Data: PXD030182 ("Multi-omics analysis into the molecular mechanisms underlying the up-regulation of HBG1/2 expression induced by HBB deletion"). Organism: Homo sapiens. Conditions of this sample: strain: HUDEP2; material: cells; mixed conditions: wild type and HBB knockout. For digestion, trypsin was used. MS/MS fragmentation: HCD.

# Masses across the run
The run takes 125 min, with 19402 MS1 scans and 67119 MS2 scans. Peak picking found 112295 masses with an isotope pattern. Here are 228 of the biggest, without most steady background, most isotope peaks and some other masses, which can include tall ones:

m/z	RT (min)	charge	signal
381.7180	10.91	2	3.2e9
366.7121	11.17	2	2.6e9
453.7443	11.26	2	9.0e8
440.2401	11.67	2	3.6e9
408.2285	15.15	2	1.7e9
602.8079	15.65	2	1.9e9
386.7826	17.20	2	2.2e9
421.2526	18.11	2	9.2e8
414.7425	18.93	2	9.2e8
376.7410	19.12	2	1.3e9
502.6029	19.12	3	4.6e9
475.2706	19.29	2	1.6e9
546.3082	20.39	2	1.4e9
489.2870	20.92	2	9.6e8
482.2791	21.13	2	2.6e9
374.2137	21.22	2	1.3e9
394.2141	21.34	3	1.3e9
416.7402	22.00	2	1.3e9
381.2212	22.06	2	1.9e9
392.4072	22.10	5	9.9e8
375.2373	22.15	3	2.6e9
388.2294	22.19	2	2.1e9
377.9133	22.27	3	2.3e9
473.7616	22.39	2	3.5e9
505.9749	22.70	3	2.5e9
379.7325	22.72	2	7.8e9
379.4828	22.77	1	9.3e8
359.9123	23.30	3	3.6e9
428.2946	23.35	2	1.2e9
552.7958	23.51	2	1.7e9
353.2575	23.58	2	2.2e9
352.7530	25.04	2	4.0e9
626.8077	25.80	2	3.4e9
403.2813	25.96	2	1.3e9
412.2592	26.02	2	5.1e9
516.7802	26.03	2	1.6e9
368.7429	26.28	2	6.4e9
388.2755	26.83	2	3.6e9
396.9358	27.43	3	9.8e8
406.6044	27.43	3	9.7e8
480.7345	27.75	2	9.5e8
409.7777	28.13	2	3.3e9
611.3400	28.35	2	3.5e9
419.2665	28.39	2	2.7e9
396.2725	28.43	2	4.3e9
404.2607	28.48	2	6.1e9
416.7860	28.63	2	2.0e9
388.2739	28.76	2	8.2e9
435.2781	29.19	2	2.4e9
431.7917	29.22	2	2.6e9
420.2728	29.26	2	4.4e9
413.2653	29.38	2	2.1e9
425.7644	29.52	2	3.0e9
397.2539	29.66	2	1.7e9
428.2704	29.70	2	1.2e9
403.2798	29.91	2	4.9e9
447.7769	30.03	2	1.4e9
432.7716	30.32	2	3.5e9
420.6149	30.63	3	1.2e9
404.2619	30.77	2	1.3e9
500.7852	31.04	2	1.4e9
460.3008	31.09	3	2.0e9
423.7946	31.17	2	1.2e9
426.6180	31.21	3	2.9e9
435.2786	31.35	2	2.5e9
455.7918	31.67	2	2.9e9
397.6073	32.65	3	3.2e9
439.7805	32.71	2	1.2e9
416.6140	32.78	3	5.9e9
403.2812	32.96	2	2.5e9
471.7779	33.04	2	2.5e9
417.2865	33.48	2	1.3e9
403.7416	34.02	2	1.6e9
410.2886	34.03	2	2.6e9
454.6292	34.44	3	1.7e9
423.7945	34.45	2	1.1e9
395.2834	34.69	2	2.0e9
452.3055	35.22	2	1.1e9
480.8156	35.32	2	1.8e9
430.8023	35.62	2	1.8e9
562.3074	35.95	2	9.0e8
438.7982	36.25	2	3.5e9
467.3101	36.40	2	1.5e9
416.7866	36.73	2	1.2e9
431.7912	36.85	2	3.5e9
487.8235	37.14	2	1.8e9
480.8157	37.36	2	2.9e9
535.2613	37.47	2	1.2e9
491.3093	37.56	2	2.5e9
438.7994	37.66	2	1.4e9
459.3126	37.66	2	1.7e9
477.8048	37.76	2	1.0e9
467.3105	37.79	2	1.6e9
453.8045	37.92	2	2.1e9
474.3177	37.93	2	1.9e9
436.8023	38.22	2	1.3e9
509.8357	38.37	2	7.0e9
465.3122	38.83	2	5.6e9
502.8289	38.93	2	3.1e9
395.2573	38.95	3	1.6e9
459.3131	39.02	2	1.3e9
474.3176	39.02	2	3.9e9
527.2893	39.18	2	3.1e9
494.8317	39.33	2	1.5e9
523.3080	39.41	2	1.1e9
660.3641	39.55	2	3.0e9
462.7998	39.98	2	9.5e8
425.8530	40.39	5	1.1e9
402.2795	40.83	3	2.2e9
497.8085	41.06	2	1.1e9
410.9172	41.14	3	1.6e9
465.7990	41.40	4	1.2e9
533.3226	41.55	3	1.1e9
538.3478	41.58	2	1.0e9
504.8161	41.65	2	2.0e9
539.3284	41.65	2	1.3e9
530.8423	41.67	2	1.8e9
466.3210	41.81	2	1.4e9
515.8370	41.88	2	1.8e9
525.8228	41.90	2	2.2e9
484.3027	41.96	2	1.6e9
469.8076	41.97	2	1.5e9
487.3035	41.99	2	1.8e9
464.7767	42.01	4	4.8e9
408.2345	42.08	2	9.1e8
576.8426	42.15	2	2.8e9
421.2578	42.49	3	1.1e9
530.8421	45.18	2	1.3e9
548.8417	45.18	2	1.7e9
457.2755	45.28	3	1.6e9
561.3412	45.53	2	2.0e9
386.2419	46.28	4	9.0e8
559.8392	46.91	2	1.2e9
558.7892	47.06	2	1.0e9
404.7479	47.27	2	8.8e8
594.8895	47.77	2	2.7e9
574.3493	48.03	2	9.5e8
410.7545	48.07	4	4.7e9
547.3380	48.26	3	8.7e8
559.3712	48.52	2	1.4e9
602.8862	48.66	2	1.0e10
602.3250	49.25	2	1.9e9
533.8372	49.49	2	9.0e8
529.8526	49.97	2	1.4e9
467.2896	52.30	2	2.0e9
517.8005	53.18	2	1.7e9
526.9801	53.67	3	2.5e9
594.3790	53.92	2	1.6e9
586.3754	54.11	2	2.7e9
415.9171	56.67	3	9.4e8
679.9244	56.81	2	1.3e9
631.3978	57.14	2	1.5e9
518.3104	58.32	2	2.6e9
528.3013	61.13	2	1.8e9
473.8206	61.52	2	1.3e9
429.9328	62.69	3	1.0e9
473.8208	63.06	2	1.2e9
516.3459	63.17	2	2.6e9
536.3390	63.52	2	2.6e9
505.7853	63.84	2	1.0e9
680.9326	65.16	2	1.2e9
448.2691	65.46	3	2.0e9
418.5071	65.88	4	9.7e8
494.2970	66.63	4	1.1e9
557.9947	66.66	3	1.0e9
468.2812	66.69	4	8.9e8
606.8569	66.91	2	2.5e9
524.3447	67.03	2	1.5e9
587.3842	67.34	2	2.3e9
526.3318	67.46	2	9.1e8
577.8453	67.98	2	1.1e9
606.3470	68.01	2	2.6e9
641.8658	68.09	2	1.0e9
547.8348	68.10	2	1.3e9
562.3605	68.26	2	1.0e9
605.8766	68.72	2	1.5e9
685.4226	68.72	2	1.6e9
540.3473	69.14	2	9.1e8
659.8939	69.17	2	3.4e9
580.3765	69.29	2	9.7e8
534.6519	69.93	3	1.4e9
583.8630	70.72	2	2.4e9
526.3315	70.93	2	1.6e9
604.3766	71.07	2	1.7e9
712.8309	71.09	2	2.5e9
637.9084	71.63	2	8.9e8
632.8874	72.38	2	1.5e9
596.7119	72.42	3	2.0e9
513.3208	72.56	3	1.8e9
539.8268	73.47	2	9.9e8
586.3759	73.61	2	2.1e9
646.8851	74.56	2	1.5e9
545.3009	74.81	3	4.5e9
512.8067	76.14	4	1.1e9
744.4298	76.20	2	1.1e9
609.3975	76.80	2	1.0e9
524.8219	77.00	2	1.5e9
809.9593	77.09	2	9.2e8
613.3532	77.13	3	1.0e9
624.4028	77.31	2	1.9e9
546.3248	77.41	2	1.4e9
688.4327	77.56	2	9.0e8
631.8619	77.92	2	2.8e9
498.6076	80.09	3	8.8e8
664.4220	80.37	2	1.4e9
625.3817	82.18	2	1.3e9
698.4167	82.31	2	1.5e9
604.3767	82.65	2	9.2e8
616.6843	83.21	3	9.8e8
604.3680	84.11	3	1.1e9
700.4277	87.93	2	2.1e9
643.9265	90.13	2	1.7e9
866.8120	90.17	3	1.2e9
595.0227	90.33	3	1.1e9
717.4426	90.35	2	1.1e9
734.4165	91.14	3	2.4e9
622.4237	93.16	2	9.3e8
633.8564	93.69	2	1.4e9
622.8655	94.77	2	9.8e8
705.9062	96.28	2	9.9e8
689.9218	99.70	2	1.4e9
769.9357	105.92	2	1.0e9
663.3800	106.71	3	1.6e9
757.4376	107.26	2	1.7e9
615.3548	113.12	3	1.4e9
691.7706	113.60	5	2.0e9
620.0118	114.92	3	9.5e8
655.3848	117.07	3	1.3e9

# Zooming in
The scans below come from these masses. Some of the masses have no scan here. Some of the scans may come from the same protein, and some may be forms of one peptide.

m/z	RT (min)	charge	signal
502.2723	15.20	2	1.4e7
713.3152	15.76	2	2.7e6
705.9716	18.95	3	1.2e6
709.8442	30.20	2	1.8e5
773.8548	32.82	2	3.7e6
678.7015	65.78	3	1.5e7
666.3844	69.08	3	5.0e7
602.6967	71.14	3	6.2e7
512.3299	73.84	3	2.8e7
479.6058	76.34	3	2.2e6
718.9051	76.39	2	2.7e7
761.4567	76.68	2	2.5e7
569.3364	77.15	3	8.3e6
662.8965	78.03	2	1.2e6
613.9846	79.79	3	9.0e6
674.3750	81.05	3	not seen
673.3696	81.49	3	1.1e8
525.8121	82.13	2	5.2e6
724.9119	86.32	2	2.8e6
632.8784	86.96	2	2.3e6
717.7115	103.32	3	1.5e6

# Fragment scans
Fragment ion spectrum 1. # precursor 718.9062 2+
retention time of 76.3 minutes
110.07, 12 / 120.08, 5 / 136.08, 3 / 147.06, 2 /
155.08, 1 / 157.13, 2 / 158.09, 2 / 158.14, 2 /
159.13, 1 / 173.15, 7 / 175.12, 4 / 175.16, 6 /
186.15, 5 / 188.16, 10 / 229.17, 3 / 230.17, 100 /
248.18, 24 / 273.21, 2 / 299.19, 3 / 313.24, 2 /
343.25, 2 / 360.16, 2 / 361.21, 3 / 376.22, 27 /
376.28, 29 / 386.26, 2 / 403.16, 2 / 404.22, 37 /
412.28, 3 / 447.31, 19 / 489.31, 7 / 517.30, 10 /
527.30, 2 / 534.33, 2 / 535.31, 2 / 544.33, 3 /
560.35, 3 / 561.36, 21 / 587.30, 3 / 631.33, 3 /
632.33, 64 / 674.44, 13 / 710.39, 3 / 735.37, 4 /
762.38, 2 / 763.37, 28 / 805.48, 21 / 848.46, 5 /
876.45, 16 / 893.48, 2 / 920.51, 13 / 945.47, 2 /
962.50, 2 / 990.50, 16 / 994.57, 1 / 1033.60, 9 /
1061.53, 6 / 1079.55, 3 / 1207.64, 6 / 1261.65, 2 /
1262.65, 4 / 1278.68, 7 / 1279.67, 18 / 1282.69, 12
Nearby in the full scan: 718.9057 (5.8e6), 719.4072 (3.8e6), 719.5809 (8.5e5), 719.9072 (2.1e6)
Peak labels: 376.28 -> y(1) +K[+229.1629], 447.31 -> y(2) +A, 561.36 -> y(3) +N, 674.44 -> y(4) +L, 805.48 -> y(5) +M, 920.51 -> y(6) +D, 1033.60 -> y(7) +I, 404.22 -> b(1) +[+229.1629]-C[+71.0371], 517.30 -> b(2) +I, 632.33 -> b(3) +D, 763.37 -> b(4) +M, 876.45 -> b(5) +L, 990.50 -> b(6) +N, 1061.53 -> b(7) +A, 544.33 -> y(3)-NH3, 376.22 -> a(1), 489.31 -> a(2), 735.37 -> a(4), 848.46 -> a(5), 962.50 -> a(6), 710.39 -> prec-NH3++, 360.16 -> internal IDM, 230.17 -> intact tag
Proposed sequence: [+229.1629]-C[+71.0371]IDMLNAK[+229.1629]
Chance of being right: 0.90
From: Alpha-soluble NSF attachment protein (NAPA, P54920)

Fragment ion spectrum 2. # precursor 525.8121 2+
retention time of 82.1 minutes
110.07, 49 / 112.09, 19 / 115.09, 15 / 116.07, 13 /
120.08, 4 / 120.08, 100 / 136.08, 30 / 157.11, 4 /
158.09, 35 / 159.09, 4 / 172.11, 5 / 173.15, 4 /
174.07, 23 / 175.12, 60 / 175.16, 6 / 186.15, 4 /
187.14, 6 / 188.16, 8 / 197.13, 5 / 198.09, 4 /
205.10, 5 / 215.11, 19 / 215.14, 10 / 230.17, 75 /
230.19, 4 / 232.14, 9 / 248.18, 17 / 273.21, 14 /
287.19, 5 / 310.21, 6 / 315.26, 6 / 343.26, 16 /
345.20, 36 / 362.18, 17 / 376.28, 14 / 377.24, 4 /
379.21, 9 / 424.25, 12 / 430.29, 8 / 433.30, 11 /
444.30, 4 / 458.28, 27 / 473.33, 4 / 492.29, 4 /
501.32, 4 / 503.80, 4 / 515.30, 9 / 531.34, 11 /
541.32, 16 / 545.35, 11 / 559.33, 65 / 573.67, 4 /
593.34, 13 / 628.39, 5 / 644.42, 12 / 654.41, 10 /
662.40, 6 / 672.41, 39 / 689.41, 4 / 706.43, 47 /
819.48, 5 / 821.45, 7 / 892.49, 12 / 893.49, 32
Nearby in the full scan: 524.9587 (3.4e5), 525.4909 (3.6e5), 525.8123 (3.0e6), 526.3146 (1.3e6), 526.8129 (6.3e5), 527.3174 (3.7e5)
Peak labels: 175.12 -> y(1) +R, 232.14 -> y(2) +G, 379.21 -> y(3) +F, 492.29 -> y(4) +L, 593.34 -> y(5) +T, 706.43 -> y(6) +L, 345.20 -> b(1) +[TMT6plex]-D, 458.28 -> b(2) +L, 559.33 -> b(3) +T, 672.41 -> b(4) +L, 819.48 -> b(5) +F, 157.11 -> y(1)-H2O, 158.09 -> y(1)-NH3, 215.11 -> y(2)-NH3, 362.18 -> y(3)-NH3, 689.41 -> y(6)-NH3, 541.32 -> b(3)-H2O, 654.41 -> b(4)-H2O, 430.29 -> a(2), 531.34 -> a(3), 644.42 -> a(4), 187.14 -> internal LT-CO, 197.13 -> internal LT-H2O, 205.10 -> internal FG, 215.14 -> internal LT, 112.09 -> imm(R-NH3), 120.08 -> imm(F), 230.17 -> intact tag
Proposed sequence: [TMT6plex]-DLTLFGR
Chance of being right: 0.99
From: Pantothenate kinase 3 (PANK3, Q9H999)

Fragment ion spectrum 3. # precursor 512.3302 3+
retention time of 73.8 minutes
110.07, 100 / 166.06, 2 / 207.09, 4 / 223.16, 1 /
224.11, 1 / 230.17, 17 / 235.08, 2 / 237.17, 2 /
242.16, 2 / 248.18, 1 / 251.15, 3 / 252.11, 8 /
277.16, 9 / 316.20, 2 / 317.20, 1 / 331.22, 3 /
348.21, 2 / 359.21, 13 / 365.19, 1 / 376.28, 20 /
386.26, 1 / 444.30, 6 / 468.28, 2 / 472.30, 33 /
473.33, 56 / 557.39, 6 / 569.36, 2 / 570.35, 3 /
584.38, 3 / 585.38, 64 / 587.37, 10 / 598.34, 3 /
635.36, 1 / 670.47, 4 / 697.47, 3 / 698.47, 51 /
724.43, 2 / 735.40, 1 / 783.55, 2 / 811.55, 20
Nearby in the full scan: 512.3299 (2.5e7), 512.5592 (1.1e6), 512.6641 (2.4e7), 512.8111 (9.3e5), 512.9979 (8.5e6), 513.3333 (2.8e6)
Peak labels: 376.28 -> y(1) +K[TMT6plex], 473.33 -> y(2) +P, 237.17 -> y(2)++, 587.37 -> y(3) +N, 724.43 -> y(4) +H, 359.21 -> b(1) +[TMT6plex]-E, 472.30 -> b(2) +I, 585.38 -> b(3) +I, 698.47 -> b(4) +I, 811.55 -> b(5) +L, 569.36 -> y(3)-H2O, 570.35 -> y(3)-NH3, 331.22 -> a(1), 444.30 -> a(2), 557.39 -> a(3), 670.47 -> a(4), 783.55 -> a(5), 223.16 -> internal LH-CO, 224.11 -> internal HN-CO, 251.15 -> internal LH, 252.11 -> internal HN, 365.19 -> internal LHN, 110.07 -> imm(H), 230.17 -> intact tag
Proposed sequence: [TMT6plex]-EIIILHNPK[TMT6plex]
Chance of being right: 0.99
From: Triacylglycerol hydrolase DDHD2 (DDHD2, O94830)

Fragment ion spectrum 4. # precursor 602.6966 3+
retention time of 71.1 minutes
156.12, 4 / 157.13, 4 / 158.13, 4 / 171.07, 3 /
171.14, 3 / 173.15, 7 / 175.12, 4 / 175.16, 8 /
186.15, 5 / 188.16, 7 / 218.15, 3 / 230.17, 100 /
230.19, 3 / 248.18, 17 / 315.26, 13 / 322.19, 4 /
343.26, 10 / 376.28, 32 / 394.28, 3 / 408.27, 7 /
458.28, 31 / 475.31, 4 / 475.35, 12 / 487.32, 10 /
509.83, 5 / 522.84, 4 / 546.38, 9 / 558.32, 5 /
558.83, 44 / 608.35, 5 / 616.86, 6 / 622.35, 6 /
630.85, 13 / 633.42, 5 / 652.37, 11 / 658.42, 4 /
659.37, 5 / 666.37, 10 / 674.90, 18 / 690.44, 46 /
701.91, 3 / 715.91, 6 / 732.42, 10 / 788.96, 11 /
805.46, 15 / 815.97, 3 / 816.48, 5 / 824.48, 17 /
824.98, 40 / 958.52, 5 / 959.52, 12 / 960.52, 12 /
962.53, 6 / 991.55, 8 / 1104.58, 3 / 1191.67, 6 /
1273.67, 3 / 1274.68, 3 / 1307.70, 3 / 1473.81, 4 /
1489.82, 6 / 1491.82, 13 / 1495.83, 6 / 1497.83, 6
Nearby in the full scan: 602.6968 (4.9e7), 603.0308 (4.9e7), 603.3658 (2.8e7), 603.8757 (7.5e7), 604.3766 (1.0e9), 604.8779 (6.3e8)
Peak labels: 376.28 -> y(1) +K[TMT6plex], 475.35 -> y(2) +V, 546.38 -> y(3) +A, 633.42 -> y(4) +S, 690.44 -> y(5) +G, 805.46 -> y(6) +D, 991.55 -> y(7) +W, 674.90 -> y(8)++ +K[TMT6plex], 732.42 -> y(9)++ +D, 343.26 -> b(1) +[TMT6plex]-I, 458.28 -> b(2) +D, 408.27 -> b(3)++ +K[TMT6plex], 558.83 -> b(5)++ +WD, 630.85 -> b(7)++ +GS, 666.37 -> b(8)++ +A, 715.91 -> b(9)++ +V, 622.35 -> b(7)-NH3++, 315.26 -> a(1), 659.37 -> internal DK[TMT6plex]W, 230.17 -> intact tag
Proposed sequence: [TMT6plex]-IDK[TMT6plex]WDGSAVK[TMT6plex]
Chance of being right: 0.99
From: Signal peptidase complex subunit 2 (SPCS2, Q15005)

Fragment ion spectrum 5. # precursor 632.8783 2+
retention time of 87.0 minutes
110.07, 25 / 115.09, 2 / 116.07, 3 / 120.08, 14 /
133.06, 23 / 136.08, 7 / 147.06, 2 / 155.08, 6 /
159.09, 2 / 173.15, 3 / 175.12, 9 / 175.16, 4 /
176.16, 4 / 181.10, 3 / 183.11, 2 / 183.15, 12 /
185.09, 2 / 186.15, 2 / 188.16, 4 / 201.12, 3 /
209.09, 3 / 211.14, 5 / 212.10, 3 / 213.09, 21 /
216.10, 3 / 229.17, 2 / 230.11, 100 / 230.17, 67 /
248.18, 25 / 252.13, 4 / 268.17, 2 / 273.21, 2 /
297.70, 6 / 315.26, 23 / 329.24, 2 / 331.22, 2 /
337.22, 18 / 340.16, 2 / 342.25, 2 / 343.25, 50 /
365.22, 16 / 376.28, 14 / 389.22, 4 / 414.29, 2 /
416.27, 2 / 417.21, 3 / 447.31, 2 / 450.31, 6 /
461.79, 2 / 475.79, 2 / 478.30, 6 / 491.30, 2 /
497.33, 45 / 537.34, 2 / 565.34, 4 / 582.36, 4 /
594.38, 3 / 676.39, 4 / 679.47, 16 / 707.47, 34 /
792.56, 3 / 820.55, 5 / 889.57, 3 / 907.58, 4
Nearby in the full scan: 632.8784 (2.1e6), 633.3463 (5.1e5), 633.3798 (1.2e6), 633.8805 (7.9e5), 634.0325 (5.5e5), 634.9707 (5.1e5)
Peak labels: 133.06 -> y(1) +N, 230.11 -> y(2) +P, 343.25 -> b(1) +[TMT6plex]-I, 497.33 -> b(3) +PG, 594.38 -> b(4) +P, 707.47 -> b(5) +I, 820.55 -> b(6) +I, 907.58 -> b(7) +S, 212.10 -> y(2)-H2O, 213.09 -> y(2)-NH3, 340.16 -> y(3)-H2O, 889.57 -> b(7)-H2O, 315.26 -> a(1), 679.47 -> a(5), 792.56 -> a(6), 155.08 -> internal PG, 183.11 -> internal IS-H2O, 183.15 -> internal PI-CO, 201.12 -> internal IS, 211.14 -> internal PI, 216.10 -> internal SQ, 252.13 -> internal PGP, 268.17 -> internal GPI, 365.22 -> internal PGPI, 478.30 -> internal PGPII, 565.34 -> internal PGPIIS, 230.17 -> intact tag
Proposed sequence: [TMT6plex]-IPGPIISQPN
Chance of being right: 0.99
From: Ferric-chelate reductase 1 (FRRS1, Q6ZNA5)

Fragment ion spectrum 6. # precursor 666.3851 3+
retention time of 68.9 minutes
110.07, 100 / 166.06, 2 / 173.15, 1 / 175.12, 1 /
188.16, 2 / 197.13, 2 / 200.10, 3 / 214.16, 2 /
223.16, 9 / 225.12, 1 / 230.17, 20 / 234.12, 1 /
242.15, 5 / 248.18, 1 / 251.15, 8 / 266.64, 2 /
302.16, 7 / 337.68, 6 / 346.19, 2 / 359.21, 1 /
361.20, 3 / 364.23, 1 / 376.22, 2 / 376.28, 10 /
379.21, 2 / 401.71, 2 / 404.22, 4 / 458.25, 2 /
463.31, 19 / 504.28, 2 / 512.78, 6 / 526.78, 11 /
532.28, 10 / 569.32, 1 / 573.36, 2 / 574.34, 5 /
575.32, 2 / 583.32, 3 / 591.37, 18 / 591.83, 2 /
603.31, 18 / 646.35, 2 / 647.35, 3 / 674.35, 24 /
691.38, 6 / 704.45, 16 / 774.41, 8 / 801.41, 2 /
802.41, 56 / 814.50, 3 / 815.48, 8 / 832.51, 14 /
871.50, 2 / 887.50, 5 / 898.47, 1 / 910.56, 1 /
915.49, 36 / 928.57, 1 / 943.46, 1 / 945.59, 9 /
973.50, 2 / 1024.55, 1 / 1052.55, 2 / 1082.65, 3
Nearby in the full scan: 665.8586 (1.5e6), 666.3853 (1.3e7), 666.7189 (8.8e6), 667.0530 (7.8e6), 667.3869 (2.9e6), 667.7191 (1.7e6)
Peak labels: 376.28 -> y(1) +K[+229.1629], 463.31 -> y(2) +S, 591.37 -> y(3) +Q, 704.45 -> y(4) +L, 832.51 -> y(5) +Q, 945.59 -> y(6) +L, 1082.65 -> y(7) +H, 404.22 -> b(1) +[+229.1629]-C[+71.0371], 532.28 -> b(2) +Q, 603.31 -> b(3) +A, 674.35 -> b(4) +A, 802.41 -> b(5) +Q, 915.49 -> b(6) +L, 1052.55 -> b(7) +H, 526.78 -> b(7)++, 583.32 -> b(8)++ +L, 647.35 -> b(9)++ +Q, 223.16 -> y(2)-H2O++, 573.36 -> y(3)-H2O, 574.34 -> y(3)-NH3, 814.50 -> y(5)-H2O, 815.48 -> y(5)-NH3, 928.57 -> y(6)-NH3, 898.47 -> b(6)-NH3, 376.22 -> a(1), 504.28 -> a(2), 575.32 -> a(3), 646.35 -> a(4), 774.41 -> a(5), 887.50 -> a(6), 1024.55 -> a(7), 200.10 -> internal QA, 214.16 -> internal QL-CO, 242.15 -> internal QL, 251.15 -> internal LH, 364.23 -> internal LHL, 379.21 -> internal QLH, 110.07 -> imm(H), 230.17 -> intact tag
Proposed sequence: [+229.1629]-C[+71.0371]QAAQLHLQLQSK[+229.1629]
Chance of being right: 0.90
From: Alpha-soluble NSF attachment protein (NAPA, P54920)

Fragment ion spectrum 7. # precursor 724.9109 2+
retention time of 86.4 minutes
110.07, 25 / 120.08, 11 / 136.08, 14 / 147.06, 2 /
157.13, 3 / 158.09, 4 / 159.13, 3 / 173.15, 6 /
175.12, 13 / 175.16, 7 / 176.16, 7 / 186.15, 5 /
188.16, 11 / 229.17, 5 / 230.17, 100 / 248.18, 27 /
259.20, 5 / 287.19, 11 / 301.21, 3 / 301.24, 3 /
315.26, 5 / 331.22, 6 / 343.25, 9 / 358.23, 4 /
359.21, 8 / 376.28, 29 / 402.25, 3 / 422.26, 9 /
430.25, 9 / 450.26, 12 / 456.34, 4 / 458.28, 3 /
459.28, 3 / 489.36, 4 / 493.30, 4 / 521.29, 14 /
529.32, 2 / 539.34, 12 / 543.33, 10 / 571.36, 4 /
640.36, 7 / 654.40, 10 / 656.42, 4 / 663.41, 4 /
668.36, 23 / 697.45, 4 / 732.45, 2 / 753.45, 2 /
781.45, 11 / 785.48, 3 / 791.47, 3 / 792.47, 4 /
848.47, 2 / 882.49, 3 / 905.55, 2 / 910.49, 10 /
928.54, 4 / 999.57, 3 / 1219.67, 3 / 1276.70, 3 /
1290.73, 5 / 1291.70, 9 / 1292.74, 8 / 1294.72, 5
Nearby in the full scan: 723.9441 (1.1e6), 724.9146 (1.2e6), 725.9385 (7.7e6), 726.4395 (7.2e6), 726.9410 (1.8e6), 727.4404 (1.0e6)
Peak labels: 376.28 -> y(1) +K[TMT6plex], 539.34 -> y(2) +Y, 928.54 -> y(5) +FIE, 999.57 -> y(6) +A, 287.19 -> b(1) +[TMT6plex]-G, 450.26 -> b(2) +Y, 521.29 -> b(3) +A, 668.36 -> b(4) +F, 910.49 -> b(6) +IE, 259.20 -> a(1), 422.26 -> a(2), 493.30 -> a(3), 640.36 -> a(4), 882.49 -> a(6), 120.08 -> imm(F), 136.08 -> imm(Y), 230.17 -> intact tag
Proposed sequence: [TMT6plex]-GYAFIEYK[TMT6plex]
Chance of being right: 0.99
From: U11/U12 small nuclear ribonucleoprotein 35 kDa protein (SNRNP35, Q16560)

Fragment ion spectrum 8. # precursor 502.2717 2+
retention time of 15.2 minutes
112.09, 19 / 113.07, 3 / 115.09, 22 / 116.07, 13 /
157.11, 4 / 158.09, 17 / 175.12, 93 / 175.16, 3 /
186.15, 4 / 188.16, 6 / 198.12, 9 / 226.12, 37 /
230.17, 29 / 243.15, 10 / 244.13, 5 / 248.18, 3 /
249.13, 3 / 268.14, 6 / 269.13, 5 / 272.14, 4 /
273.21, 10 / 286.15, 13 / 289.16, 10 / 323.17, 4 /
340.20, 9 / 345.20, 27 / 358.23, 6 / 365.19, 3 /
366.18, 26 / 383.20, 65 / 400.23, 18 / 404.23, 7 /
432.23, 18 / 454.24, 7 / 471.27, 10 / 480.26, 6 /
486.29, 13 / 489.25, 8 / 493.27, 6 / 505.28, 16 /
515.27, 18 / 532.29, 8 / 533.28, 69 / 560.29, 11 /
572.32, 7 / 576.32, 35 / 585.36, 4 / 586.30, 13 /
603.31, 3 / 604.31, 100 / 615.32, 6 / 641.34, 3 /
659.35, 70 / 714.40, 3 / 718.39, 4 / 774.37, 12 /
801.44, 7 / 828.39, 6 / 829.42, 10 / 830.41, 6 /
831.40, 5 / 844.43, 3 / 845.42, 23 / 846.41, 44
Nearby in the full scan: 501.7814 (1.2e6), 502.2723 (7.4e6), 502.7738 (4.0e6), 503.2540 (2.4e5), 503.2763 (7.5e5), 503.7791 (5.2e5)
Peak labels: 175.12 -> y(1) +R, 400.23 -> y(3) +PQ, 471.27 -> y(4) +A, 572.32 -> y(5) +T, 659.35 -> y(6) +S, 345.20 -> b(1) +[TMT6plex]-D, 432.23 -> b(2) +S, 533.28 -> b(3) +T, 604.31 -> b(4) +A, 157.11 -> y(1)-H2O, 158.09 -> y(1)-NH3, 286.15 -> y(2)-NH3, 383.20 -> y(3)-NH3, 454.24 -> y(4)-NH3, 641.34 -> y(6)-H2O, 515.27 -> b(3)-H2O, 586.30 -> b(4)-H2O, 404.23 -> a(2), 505.28 -> a(3), 576.32 -> a(4), 493.27 -> prec-H2O++, 198.12 -> internal PQ-CO, 226.12 -> internal PQ, 112.09 -> imm(R-NH3), 230.17 -> intact tag
Proposed sequence: [TMT6plex]-DSTAPQR
Chance of being right: 0.99
From: Isoform 2 of Serine/threonine-protein kinase MARK2 (MARK2, Q7KZI7-2) (or a close relative)

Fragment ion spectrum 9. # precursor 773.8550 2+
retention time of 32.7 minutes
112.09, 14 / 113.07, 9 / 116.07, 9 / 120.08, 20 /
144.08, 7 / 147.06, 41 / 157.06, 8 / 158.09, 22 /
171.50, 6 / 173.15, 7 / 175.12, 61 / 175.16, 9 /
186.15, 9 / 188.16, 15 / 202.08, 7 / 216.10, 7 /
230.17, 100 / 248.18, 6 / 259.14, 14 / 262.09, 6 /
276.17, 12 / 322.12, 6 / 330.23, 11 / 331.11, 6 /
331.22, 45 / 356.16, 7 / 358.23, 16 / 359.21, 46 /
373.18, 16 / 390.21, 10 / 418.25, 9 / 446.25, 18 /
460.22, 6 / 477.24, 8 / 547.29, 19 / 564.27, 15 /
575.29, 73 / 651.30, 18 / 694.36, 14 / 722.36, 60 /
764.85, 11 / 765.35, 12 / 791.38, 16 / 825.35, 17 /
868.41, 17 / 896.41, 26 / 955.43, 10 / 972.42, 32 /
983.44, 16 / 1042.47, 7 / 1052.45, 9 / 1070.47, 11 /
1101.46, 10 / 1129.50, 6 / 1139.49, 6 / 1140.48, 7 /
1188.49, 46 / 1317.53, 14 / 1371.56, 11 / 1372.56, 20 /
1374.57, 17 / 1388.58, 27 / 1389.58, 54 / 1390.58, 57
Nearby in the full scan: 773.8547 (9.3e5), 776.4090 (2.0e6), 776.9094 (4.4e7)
Peak labels: 175.12 -> y(1) +R, 276.17 -> y(2) +T, 390.21 -> y(3) +N, 477.24 -> y(4) +S, 564.27 -> y(5) +S, 651.30 -> y(6) +S, 825.35 -> y(7) +C[+71.0371], 972.42 -> y(8) +F, 1101.46 -> y(9) +E, 1188.49 -> y(10) +S, 359.21 -> b(1) +[+229.1629]-E, 446.25 -> b(2) +S, 575.29 -> b(3) +E, 722.36 -> b(4) +F, 896.41 -> b(5) +C[+71.0371], 983.44 -> b(6) +S, 1070.47 -> b(7) +S, 158.09 -> y(1)-NH3, 259.14 -> y(2)-NH3, 373.18 -> y(3)-NH3, 460.22 -> y(4)-NH3, 1052.45 -> b(7)-H2O, 1139.49 -> b(8)-H2O, 331.22 -> a(1), 418.25 -> a(2), 547.29 -> a(3), 694.36 -> a(4), 868.41 -> a(5), 955.43 -> a(6), 1042.47 -> a(7), 764.85 -> prec-H2O++, 765.35 -> prec-NH3++, 202.08 -> internal SN, 216.10 -> internal NT, 262.09 -> internal C[+71.0371]S, 322.12 -> internal FC[+71.0371], 112.09 -> imm(R-NH3), 120.08 -> imm(F), 230.17 -> intact tag
Proposed sequence: [+229.1629]-ESEFC[+71.0371]SSSNTR
Chance of being right: 0.90
From: Triacylglycerol hydrolase DDHD2 (DDHD2, O94830)

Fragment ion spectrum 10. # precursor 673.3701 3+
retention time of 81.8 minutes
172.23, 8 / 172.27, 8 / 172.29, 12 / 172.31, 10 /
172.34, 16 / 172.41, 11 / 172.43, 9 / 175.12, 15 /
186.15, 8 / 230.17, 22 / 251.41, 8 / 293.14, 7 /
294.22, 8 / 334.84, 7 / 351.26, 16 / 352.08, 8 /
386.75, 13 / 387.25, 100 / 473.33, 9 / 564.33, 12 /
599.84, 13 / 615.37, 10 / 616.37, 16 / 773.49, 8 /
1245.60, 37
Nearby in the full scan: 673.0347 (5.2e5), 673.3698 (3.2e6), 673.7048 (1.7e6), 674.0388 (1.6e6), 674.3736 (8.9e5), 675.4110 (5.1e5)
Peak labels: 175.12 -> y(1) +R, 1245.60 -> y(10), 294.22 -> b(1)++ +[+229.1629]-K[+229.1629], 773.49 -> b(3) +AD, 387.25 -> b(3)++, 564.33 -> b(6)++ +PQE, 599.84 -> b(7)++ +A, 230.17 -> intact tag
Proposed sequence: [+229.1629]-K[+229.1629]ADPQEAINC[+71.0371]LMR
Chance of being right: 0.90
From: Alpha-soluble NSF attachment protein (NAPA, P54920)

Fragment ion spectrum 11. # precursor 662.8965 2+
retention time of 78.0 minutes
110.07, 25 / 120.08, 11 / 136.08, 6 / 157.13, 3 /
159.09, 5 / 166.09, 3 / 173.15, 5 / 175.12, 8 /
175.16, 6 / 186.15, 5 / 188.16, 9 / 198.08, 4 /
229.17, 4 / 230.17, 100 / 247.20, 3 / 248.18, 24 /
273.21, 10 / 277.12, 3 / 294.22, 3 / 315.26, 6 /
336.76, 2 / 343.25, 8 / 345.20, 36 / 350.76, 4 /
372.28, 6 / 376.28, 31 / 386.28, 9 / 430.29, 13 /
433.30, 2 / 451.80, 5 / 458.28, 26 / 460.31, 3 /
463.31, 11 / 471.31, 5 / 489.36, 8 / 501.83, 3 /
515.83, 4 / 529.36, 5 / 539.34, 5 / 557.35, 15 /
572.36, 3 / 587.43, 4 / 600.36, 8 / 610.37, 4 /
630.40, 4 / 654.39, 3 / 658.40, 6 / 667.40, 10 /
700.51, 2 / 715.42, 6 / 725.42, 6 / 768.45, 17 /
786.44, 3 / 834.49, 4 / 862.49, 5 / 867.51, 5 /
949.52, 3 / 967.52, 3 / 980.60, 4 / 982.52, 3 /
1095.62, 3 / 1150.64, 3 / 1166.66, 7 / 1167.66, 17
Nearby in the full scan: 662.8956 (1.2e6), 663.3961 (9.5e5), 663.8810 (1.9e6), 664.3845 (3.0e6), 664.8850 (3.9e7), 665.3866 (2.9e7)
Peak labels: 376.28 -> y(1) +K[TMT6plex], 463.31 -> y(2) +S, 610.37 -> y(3) +F, 667.40 -> y(4) +G, 768.45 -> y(5) +T, 867.51 -> y(6) +V, 980.60 -> y(7) +L, 345.20 -> b(1) +[TMT6plex]-D, 458.28 -> b(2) +L, 557.35 -> b(3) +V, 658.40 -> b(4) +T, 715.42 -> b(5) +G, 862.49 -> b(6) +F, 949.52 -> b(7) +S, 539.34 -> b(3)-H2O, 430.29 -> a(2), 529.36 -> a(3), 834.49 -> a(6), 120.08 -> imm(F), 230.17 -> intact tag
Proposed sequence: [TMT6plex]-DLVTGFSK[TMT6plex]
Chance of being right: 0.99
From: U11/U12 small nuclear ribonucleoprotein 35 kDa protein (SNRNP35, Q16560)

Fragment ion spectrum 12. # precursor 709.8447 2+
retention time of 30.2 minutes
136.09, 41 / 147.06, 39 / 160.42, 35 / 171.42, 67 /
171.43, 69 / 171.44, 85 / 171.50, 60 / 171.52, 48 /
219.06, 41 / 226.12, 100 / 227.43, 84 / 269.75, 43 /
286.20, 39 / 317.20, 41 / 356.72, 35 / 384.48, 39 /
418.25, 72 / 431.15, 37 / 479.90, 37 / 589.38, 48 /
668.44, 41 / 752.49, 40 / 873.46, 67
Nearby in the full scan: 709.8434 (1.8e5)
Peak labels: nothing assigned
Proposed sequence: unknown

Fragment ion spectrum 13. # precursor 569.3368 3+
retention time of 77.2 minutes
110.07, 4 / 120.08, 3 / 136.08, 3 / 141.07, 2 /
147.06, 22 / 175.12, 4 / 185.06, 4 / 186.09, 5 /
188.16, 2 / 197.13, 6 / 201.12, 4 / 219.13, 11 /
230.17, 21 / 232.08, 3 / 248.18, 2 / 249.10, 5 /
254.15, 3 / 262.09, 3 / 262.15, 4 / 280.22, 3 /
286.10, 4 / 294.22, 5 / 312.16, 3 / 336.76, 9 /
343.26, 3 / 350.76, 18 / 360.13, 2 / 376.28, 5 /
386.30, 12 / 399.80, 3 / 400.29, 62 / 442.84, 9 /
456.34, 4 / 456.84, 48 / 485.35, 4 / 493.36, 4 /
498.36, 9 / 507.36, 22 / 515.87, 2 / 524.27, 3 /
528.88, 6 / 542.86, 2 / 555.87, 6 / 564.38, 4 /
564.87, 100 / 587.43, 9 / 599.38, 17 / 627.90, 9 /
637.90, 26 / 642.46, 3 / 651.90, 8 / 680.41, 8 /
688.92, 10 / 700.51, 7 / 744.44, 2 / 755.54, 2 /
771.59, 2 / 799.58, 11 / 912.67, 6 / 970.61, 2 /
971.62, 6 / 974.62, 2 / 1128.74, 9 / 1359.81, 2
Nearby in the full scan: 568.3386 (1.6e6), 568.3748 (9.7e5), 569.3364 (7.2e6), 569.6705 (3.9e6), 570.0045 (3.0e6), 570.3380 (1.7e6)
Peak labels: 219.13 -> y(2) +LS, 587.43 -> b(1) +[+229.1629]-K[+229.1629], 294.22 -> b(1)++, 700.51 -> b(2) +I, 350.76 -> b(2)++, 799.58 -> b(3) +V, 400.29 -> b(3)++, 912.67 -> b(4) +I, 456.84 -> b(4)++, 507.36 -> b(5)++ +T, 1128.74 -> b(6) +D, 564.87 -> b(6)++, 651.90 -> b(7)++ +C[+71.0371], 1359.81 -> b(8) +G, 680.41 -> b(8)++, 744.44 -> b(9)++ +Q, 201.12 -> y(2)-H2O, 498.36 -> b(5)-H2O++, 555.87 -> b(6)-H2O++, 771.59 -> a(3), 186.09 -> internal GQ, 232.08 -> internal C[+71.0371]G, 360.13 -> internal C[+71.0371]GQ, 230.17 -> intact tag
Proposed sequence: [+229.1629]-K[+229.1629]IVITDC[+71.0371]GQLS
Chance of being right: 0.90
From: Peptidyl-prolyl cis-trans isomerase F, mitochondrial (PPIF, P30405)

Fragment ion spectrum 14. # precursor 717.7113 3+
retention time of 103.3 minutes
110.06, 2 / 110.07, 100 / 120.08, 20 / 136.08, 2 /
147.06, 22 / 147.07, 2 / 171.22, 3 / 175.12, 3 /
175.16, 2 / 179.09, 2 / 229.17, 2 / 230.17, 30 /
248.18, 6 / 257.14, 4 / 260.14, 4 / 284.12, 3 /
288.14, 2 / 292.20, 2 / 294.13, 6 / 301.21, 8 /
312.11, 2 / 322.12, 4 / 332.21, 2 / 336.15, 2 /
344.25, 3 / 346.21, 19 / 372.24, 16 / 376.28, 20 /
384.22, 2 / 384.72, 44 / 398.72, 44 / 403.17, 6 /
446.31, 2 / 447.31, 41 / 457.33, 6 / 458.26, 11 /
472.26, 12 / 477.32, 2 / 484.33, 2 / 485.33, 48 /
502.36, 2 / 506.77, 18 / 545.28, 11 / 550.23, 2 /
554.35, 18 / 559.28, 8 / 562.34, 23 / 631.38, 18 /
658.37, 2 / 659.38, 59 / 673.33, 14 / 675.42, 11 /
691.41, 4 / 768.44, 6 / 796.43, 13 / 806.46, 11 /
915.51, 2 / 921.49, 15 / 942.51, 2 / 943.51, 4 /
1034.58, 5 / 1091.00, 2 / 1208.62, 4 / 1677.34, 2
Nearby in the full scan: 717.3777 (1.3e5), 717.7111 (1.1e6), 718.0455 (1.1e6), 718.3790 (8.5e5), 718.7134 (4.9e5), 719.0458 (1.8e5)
Peak labels: 376.28 -> y(1) +K[+229.1629], 447.31 -> y(2) +A, 562.34 -> y(3) +N[+0.9840], 675.42 -> y(4) +L, 806.46 -> y(5) +M, 921.49 -> y(6) +D, 1034.58 -> y(7) +I, 1208.62 -> y(8) +C[+71.0371], 301.21 -> b(1) +[+229.1629]-A, 372.24 -> b(2) +A, 485.33 -> b(3) +L, 659.38 -> b(4) +C[+71.0371], 796.43 -> b(5) +H, 398.72 -> b(5)++, 943.51 -> b(6) +F, 472.26 -> b(6)++, 559.28 -> b(7)++ +C[+71.0371], 673.33 -> b(9)++ +ID, 344.25 -> a(2), 457.33 -> a(3), 631.38 -> a(4), 768.44 -> a(5), 915.51 -> a(6), 260.14 -> internal LC[+71.0371]-CO, 284.12 -> internal C[+71.0371]H-CO, 288.14 -> internal LC[+71.0371], 294.13 -> internal FC[+71.0371]-CO, 312.11 -> internal C[+71.0371]H, 322.12 -> internal FC[+71.0371], 403.17 -> internal C[+71.0371]ID, 550.23 -> internal FC[+71.0371]ID, 110.07 -> imm(H), 120.08 -> imm(F), 230.17 -> intact tag
Proposed sequence: [+229.1629]-AALC[+71.0371]HFC[+71.0371]IDMLN[+0.9840]AK[+229.1629]
Chance of being right: 0.90
From: Alpha-soluble NSF attachment protein (NAPA, P54920)

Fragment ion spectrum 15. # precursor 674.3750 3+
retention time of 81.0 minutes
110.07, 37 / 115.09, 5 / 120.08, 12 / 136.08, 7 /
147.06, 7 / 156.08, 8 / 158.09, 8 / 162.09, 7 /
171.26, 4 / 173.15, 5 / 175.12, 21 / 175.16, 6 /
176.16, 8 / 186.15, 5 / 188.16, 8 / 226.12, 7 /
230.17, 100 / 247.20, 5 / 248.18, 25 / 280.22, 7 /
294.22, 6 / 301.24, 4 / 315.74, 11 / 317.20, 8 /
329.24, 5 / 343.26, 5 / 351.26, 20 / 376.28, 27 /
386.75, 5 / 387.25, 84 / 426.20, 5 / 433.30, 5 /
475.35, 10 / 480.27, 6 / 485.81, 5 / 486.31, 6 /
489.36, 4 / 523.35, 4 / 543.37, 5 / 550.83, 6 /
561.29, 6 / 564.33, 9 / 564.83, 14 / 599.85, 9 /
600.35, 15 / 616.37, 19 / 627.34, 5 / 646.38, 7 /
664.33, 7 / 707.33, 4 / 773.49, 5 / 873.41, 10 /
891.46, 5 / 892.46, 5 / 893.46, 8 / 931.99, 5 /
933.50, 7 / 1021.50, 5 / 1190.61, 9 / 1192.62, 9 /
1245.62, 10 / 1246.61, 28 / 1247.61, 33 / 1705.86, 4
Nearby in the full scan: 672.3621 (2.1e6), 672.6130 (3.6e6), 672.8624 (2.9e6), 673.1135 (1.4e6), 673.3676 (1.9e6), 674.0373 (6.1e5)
Peak labels: 175.12 -> y(1) +R, 707.33 -> y(5), 891.46 -> y(7) +AI, 1245.62 -> y(10) +PQE, 294.22 -> b(1)++ +[+229.1629]-K[+229.1629], 773.49 -> b(3) +AD, 387.25 -> b(3)++, 564.33 -> b(6)++ +PQE, 599.85 -> b(7)++ +A, 158.09 -> y(1)-NH3, 426.20 -> internal PQEA, 230.17 -> intact tag, 564.83 -> b(6)++ 13C, 600.35 -> b(7)++ 13C, 892.46 -> y(7) 13C, 893.46 -> y(7) 13C2, 1246.61 -> y(10) 13C, 1247.61 -> y(10) 13C2
Proposed sequence: [+229.1629]-K[+229.1629]ADPQEAINC[+71.0371]LMR picked at isotope +3
Chance of being right: 0.55
From: Alpha-soluble NSF attachment protein (NAPA, P54920), if the peptide is right

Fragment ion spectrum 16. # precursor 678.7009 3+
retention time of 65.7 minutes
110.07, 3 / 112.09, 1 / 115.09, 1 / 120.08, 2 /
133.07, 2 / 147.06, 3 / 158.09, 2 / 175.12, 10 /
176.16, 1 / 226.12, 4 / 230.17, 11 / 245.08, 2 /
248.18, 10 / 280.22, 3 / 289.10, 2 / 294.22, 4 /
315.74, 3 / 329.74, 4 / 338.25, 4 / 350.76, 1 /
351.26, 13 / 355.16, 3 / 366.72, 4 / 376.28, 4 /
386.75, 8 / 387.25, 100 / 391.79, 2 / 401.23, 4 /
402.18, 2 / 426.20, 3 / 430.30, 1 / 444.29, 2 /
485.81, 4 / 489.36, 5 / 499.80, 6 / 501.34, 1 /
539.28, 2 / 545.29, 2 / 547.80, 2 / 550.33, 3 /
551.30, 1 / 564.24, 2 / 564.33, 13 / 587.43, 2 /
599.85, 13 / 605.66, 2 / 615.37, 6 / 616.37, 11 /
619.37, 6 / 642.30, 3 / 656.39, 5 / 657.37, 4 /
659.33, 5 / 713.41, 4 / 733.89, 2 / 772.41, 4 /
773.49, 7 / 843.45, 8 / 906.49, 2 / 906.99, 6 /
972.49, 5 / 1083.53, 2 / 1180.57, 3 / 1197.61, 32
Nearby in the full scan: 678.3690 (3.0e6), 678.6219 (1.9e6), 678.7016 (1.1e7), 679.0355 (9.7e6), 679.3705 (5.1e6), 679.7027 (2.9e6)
Compared with scan 10, this peptide measures about 15.99 Da heavier. Shared peaks include that scan's b(1)++, b(3), b(3)++, b(6)++, b(7)++ and y(1).
Peak labels: 175.12 -> y(1) +R, 587.43 -> b(1) +[+229.1629]-K[+229.1629], 294.22 -> b(1)++, 329.74 -> b(2)++ +A, 773.49 -> b(3) +D, 387.25 -> b(3)++, 499.80 -> b(5)++ +PQ, 564.33 -> b(6)++ +E, 599.85 -> b(7)++ +A, 656.39 -> b(8)++ +I, 713.41 -> b(9)++ +N, 158.09 -> y(1)-NH3, 545.29 -> y(4)-CH4SO, 659.33 -> y(5)-CH4SO, 772.41 -> y(6)-CH4SO, 843.45 -> y(7)-CH4SO, 972.49 -> y(8)-CH4SO, 1197.61 -> y(10)-CH4SO, 657.37 -> prec-CH4SO+++, 226.12 -> internal PQ, 289.10 -> internal NC[+71.0371], 355.16 -> internal PQE, 402.18 -> internal INC[+71.0371], 426.20 -> internal PQEA, 539.28 -> internal PQEAI, 112.09 -> imm(R-NH3), 230.17 -> intact tag
Proposed sequence: [+229.1629]-K[+229.1629]ADPQEAINC[+71.0371]LM[+15.9949]R
Chance of being right: 0.90
From: Alpha-soluble NSF attachment protein (NAPA, P54920)

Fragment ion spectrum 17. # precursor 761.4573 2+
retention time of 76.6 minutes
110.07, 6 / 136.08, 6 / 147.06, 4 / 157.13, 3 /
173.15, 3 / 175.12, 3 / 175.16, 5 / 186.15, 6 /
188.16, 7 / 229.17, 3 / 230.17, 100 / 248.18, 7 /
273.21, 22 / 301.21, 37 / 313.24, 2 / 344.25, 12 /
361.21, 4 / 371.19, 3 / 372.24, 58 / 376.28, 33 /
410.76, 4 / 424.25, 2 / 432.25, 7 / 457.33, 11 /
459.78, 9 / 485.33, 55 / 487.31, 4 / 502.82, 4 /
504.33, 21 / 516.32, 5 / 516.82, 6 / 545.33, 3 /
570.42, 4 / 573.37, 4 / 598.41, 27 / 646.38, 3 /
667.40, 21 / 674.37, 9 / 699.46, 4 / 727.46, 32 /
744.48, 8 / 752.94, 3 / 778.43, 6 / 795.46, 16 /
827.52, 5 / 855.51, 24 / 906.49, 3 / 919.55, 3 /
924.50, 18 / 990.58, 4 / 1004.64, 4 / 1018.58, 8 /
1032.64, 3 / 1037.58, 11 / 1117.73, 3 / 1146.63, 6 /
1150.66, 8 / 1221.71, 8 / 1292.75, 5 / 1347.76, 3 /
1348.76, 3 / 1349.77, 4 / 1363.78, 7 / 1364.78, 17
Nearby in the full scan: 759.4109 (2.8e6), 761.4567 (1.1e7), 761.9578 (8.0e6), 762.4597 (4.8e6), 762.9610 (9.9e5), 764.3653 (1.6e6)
Peak labels: 376.28 -> y(1) +K[TMT6plex], 504.33 -> y(2) +Q, 667.40 -> y(3) +Y, 795.46 -> y(4) +Q, 924.50 -> y(5) +E, 1037.58 -> y(6) +L, 1150.66 -> y(7) +L, 1221.71 -> y(8) +A, 301.21 -> b(1) +[TMT6plex]-A, 372.24 -> b(2) +A, 485.33 -> b(3) +L, 598.41 -> b(4) +L, 727.46 -> b(5) +E, 855.51 -> b(6) +Q, 1018.58 -> b(7) +Y, 1146.63 -> b(8) +Q, 487.31 -> y(2)-NH3, 778.43 -> y(4)-NH3, 906.49 -> y(5)-H2O, 273.21 -> a(1), 344.25 -> a(2), 457.33 -> a(3), 570.42 -> a(4), 699.46 -> a(5), 827.52 -> a(6), 990.58 -> a(7), 752.94 -> prec-NH3++, 371.19 -> internal LEQ, 136.08 -> imm(Y), 230.17 -> intact tag
Proposed sequence: [TMT6plex]-AALLEQYQK[TMT6plex]
Chance of being right: 0.99
From: Alpha-soluble NSF attachment protein (NAPA, P54920)

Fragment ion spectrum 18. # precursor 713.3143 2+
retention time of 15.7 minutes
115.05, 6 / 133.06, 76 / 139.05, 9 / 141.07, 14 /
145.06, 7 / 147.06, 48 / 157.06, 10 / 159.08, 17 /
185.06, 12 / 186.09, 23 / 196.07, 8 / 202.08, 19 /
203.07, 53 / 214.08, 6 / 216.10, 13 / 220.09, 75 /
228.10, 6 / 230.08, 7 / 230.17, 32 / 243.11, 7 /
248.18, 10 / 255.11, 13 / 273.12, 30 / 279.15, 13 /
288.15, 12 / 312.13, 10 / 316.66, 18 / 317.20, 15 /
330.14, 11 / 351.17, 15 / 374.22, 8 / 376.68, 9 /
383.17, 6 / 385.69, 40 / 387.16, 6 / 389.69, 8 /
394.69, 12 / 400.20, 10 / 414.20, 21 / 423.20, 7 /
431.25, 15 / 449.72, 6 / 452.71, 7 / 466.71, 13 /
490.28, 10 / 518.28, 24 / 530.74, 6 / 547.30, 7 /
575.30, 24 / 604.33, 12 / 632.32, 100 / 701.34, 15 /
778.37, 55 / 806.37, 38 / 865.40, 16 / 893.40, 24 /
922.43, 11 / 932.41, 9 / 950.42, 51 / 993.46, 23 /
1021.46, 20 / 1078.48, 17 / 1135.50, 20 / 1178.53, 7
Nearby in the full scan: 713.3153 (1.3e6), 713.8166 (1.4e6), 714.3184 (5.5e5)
Peak labels: 133.06 -> y(1) +N, 220.09 -> y(2) +S, 317.20 -> b(1) +[+229.1629]-S, 374.22 -> b(2) +G, 431.25 -> b(3) +G, 518.28 -> b(4) +S, 575.30 -> b(5) +G, 632.32 -> b(6) +G, 806.37 -> b(7) +C[+71.0371], 893.40 -> b(8) +S, 950.42 -> b(9) +G, 1021.46 -> b(10) +A, 1078.48 -> b(11) +G, 1135.50 -> b(12) +G, 115.05 -> y(1)-H2O, 202.08 -> y(2)-H2O, 203.07 -> y(2)-NH3, 273.12 -> y(3)-H2O, 330.14 -> y(4)-H2O, 387.16 -> y(5)-H2O, 932.41 -> b(9)-H2O, 490.28 -> a(4), 547.30 -> a(5), 604.33 -> a(6), 778.37 -> a(7), 865.40 -> a(8), 922.43 -> a(9), 993.46 -> a(10), 141.07 -> internal AS-H2O, 145.06 -> internal GS, 159.08 -> internal AS, 186.09 -> internal GAG, 216.10 -> internal SGA, 243.11 -> internal GAGG, 230.17 -> intact tag
Proposed sequence: [+229.1629]-SGGSGGC[+71.0371]SGAGGASN
Chance of being right: 0.90
From: Signal peptidase complex subunit 2 (SPCS2, Q15005)

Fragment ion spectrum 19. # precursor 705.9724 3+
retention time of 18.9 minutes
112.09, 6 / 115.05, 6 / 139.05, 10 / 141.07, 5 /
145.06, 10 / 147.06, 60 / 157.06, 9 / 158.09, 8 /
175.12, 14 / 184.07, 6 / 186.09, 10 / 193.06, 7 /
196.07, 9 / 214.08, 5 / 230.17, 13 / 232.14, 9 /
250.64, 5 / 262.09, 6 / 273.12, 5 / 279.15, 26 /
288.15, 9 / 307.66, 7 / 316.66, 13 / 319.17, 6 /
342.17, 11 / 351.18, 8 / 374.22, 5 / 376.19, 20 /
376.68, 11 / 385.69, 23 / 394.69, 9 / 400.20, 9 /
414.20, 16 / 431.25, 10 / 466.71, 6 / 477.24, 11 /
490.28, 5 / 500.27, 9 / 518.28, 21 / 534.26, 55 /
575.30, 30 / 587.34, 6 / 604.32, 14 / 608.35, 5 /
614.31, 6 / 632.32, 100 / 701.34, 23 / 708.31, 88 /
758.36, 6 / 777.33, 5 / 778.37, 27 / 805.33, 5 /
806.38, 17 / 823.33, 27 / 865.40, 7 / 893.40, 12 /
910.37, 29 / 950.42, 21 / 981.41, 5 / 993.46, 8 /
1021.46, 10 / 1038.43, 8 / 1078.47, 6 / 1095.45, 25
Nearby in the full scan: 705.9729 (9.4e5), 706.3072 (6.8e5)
Against scan 18, the neutral mass is about 690.28 Da heavier. Shared peaks include that scan's b(2), b(3), b(4), b(5), b(6), b(8), b(9) and b(10). Shifted by that mass: scan 18's y(1) to 823.33 (y(8) here), y(2) to 910.37 (y(9) here).
Peak labels: 175.12 -> y(1) +R, 232.14 -> y(2) +G, 319.17 -> y(3) +S, 376.19 -> y(4) +G, 477.24 -> y(5) +T, 534.26 -> y(6) +G, 708.31 -> y(7) +C[+71.0371], 823.33 -> y(8) +N[+0.9840], 910.37 -> y(9) +S, 981.41 -> y(10) +A, 1038.43 -> y(11) +G, 1095.45 -> y(12) +G, 374.22 -> b(2) +[+229.1629]-SG, 431.25 -> b(3) +G, 518.28 -> b(4) +S, 575.30 -> b(5) +G, 632.32 -> b(6) +G, 893.40 -> b(8) +C[+71.0371]S, 950.42 -> b(9) +G, 1021.46 -> b(10) +A, 158.09 -> y(1)-NH3, 805.33 -> y(8)-H2O, 500.27 -> b(4)-H2O, 614.31 -> b(6)-H2O, 490.28 -> a(4), 604.32 -> a(6), 865.40 -> a(8), 993.46 -> a(10), 115.05 -> internal GG, 145.06 -> internal GS, 186.09 -> internal GAG, 262.09 -> internal C[+71.0371]S, 273.12 -> internal SGAG, 112.09 -> imm(R-NH3), 230.17 -> intact tag
Proposed sequence: [+229.1629]-SGGSGGC[+71.0371]SGAGGASN[+0.9840]C[+71.0371]GTGSGR
Chance of being right: 0.90
From: Signal peptidase complex subunit 2 (SPCS2, Q15005)

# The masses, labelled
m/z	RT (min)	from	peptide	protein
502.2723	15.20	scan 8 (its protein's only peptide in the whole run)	[TMT6plex]-DSTAPQR	MARK2 (or a close relative) (rests on one peptide)
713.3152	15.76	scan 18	[+229.1629]-SGGSGGC[+71.0371]SGAGGASN	SPCS2
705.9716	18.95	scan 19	[+229.1629]-SGGSGGC[+71.0371]SGAGGASN[+0.9840]C[+71.0371]GTGSGR	SPCS2
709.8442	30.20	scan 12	unknown	-
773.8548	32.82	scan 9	[+229.1629]-ESEFC[+71.0371]SSSNTR	DDHD2
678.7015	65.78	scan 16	[+229.1629]-K[+229.1629]ADPQEAINC[+71.0371]LM[+15.9949]R	NAPA
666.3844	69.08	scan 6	[+229.1629]-C[+71.0371]QAAQLHLQLQSK[+229.1629]	NAPA
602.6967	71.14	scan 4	[TMT6plex]-IDK[TMT6plex]WDGSAVK[TMT6plex]	SPCS2
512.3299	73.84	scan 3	[TMT6plex]-EIIILHNPK[TMT6plex]	DDHD2
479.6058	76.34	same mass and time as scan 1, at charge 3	[+229.1629]-C[+71.0371]IDMLNAK[+229.1629]	NAPA
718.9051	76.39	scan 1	[+229.1629]-C[+71.0371]IDMLNAK[+229.1629]	NAPA
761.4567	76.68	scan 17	[TMT6plex]-AALLEQYQK[TMT6plex]	NAPA
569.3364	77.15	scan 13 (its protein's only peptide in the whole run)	[+229.1629]-K[+229.1629]IVITDC[+71.0371]GQLS	PPIF (rests on one peptide)
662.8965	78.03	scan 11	[TMT6plex]-DLVTGFSK[TMT6plex]	SNRNP35
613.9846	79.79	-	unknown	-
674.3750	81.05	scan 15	[+229.1629]-K[+229.1629]ADPQEAINC[+71.0371]LMR picked at isotope +3 (uncertain)	NAPA, if the peptide is right
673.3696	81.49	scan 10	[+229.1629]-K[+229.1629]ADPQEAINC[+71.0371]LMR	NAPA
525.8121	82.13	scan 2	[TMT6plex]-DLTLFGR	PANK3
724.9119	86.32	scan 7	[TMT6plex]-GYAFIEYK[TMT6plex]	SNRNP35
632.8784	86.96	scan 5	[TMT6plex]-IPGPIISQPN	FRRS1
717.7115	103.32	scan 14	[+229.1629]-AALC[+71.0371]HFC[+71.0371]IDMLN[+0.9840]AK[+229.1629]	NAPA

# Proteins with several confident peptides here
- Scans 1, 6, 10, 14, 16 and 17: 5 peptides of Alpha-soluble NSF attachment protein (NAPA, P54920). These scans cover residues 66-78, 94-106, 172-180 and 209-222 of its 295 residues. Scan 15 may belong here too.
- Scans 3 and 9: 2 peptides of Triacylglycerol hydrolase DDHD2 (DDHD2, O94830). These scans cover residues 159-167 and 466-476 of its 711 residues.
- Scans 4, 18 and 19: 3 peptides of Signal peptidase complex subunit 2 (SPCS2, Q15005). These scans cover residues 11-32 and 48-57 of its 226 residues.
- Scans 7 and 11: 2 peptides of U11/U12 small nuclear ribonucleoprotein 35 kDa protein (SNRNP35, Q16560). These scans cover residues 85-100 of its 246 residues.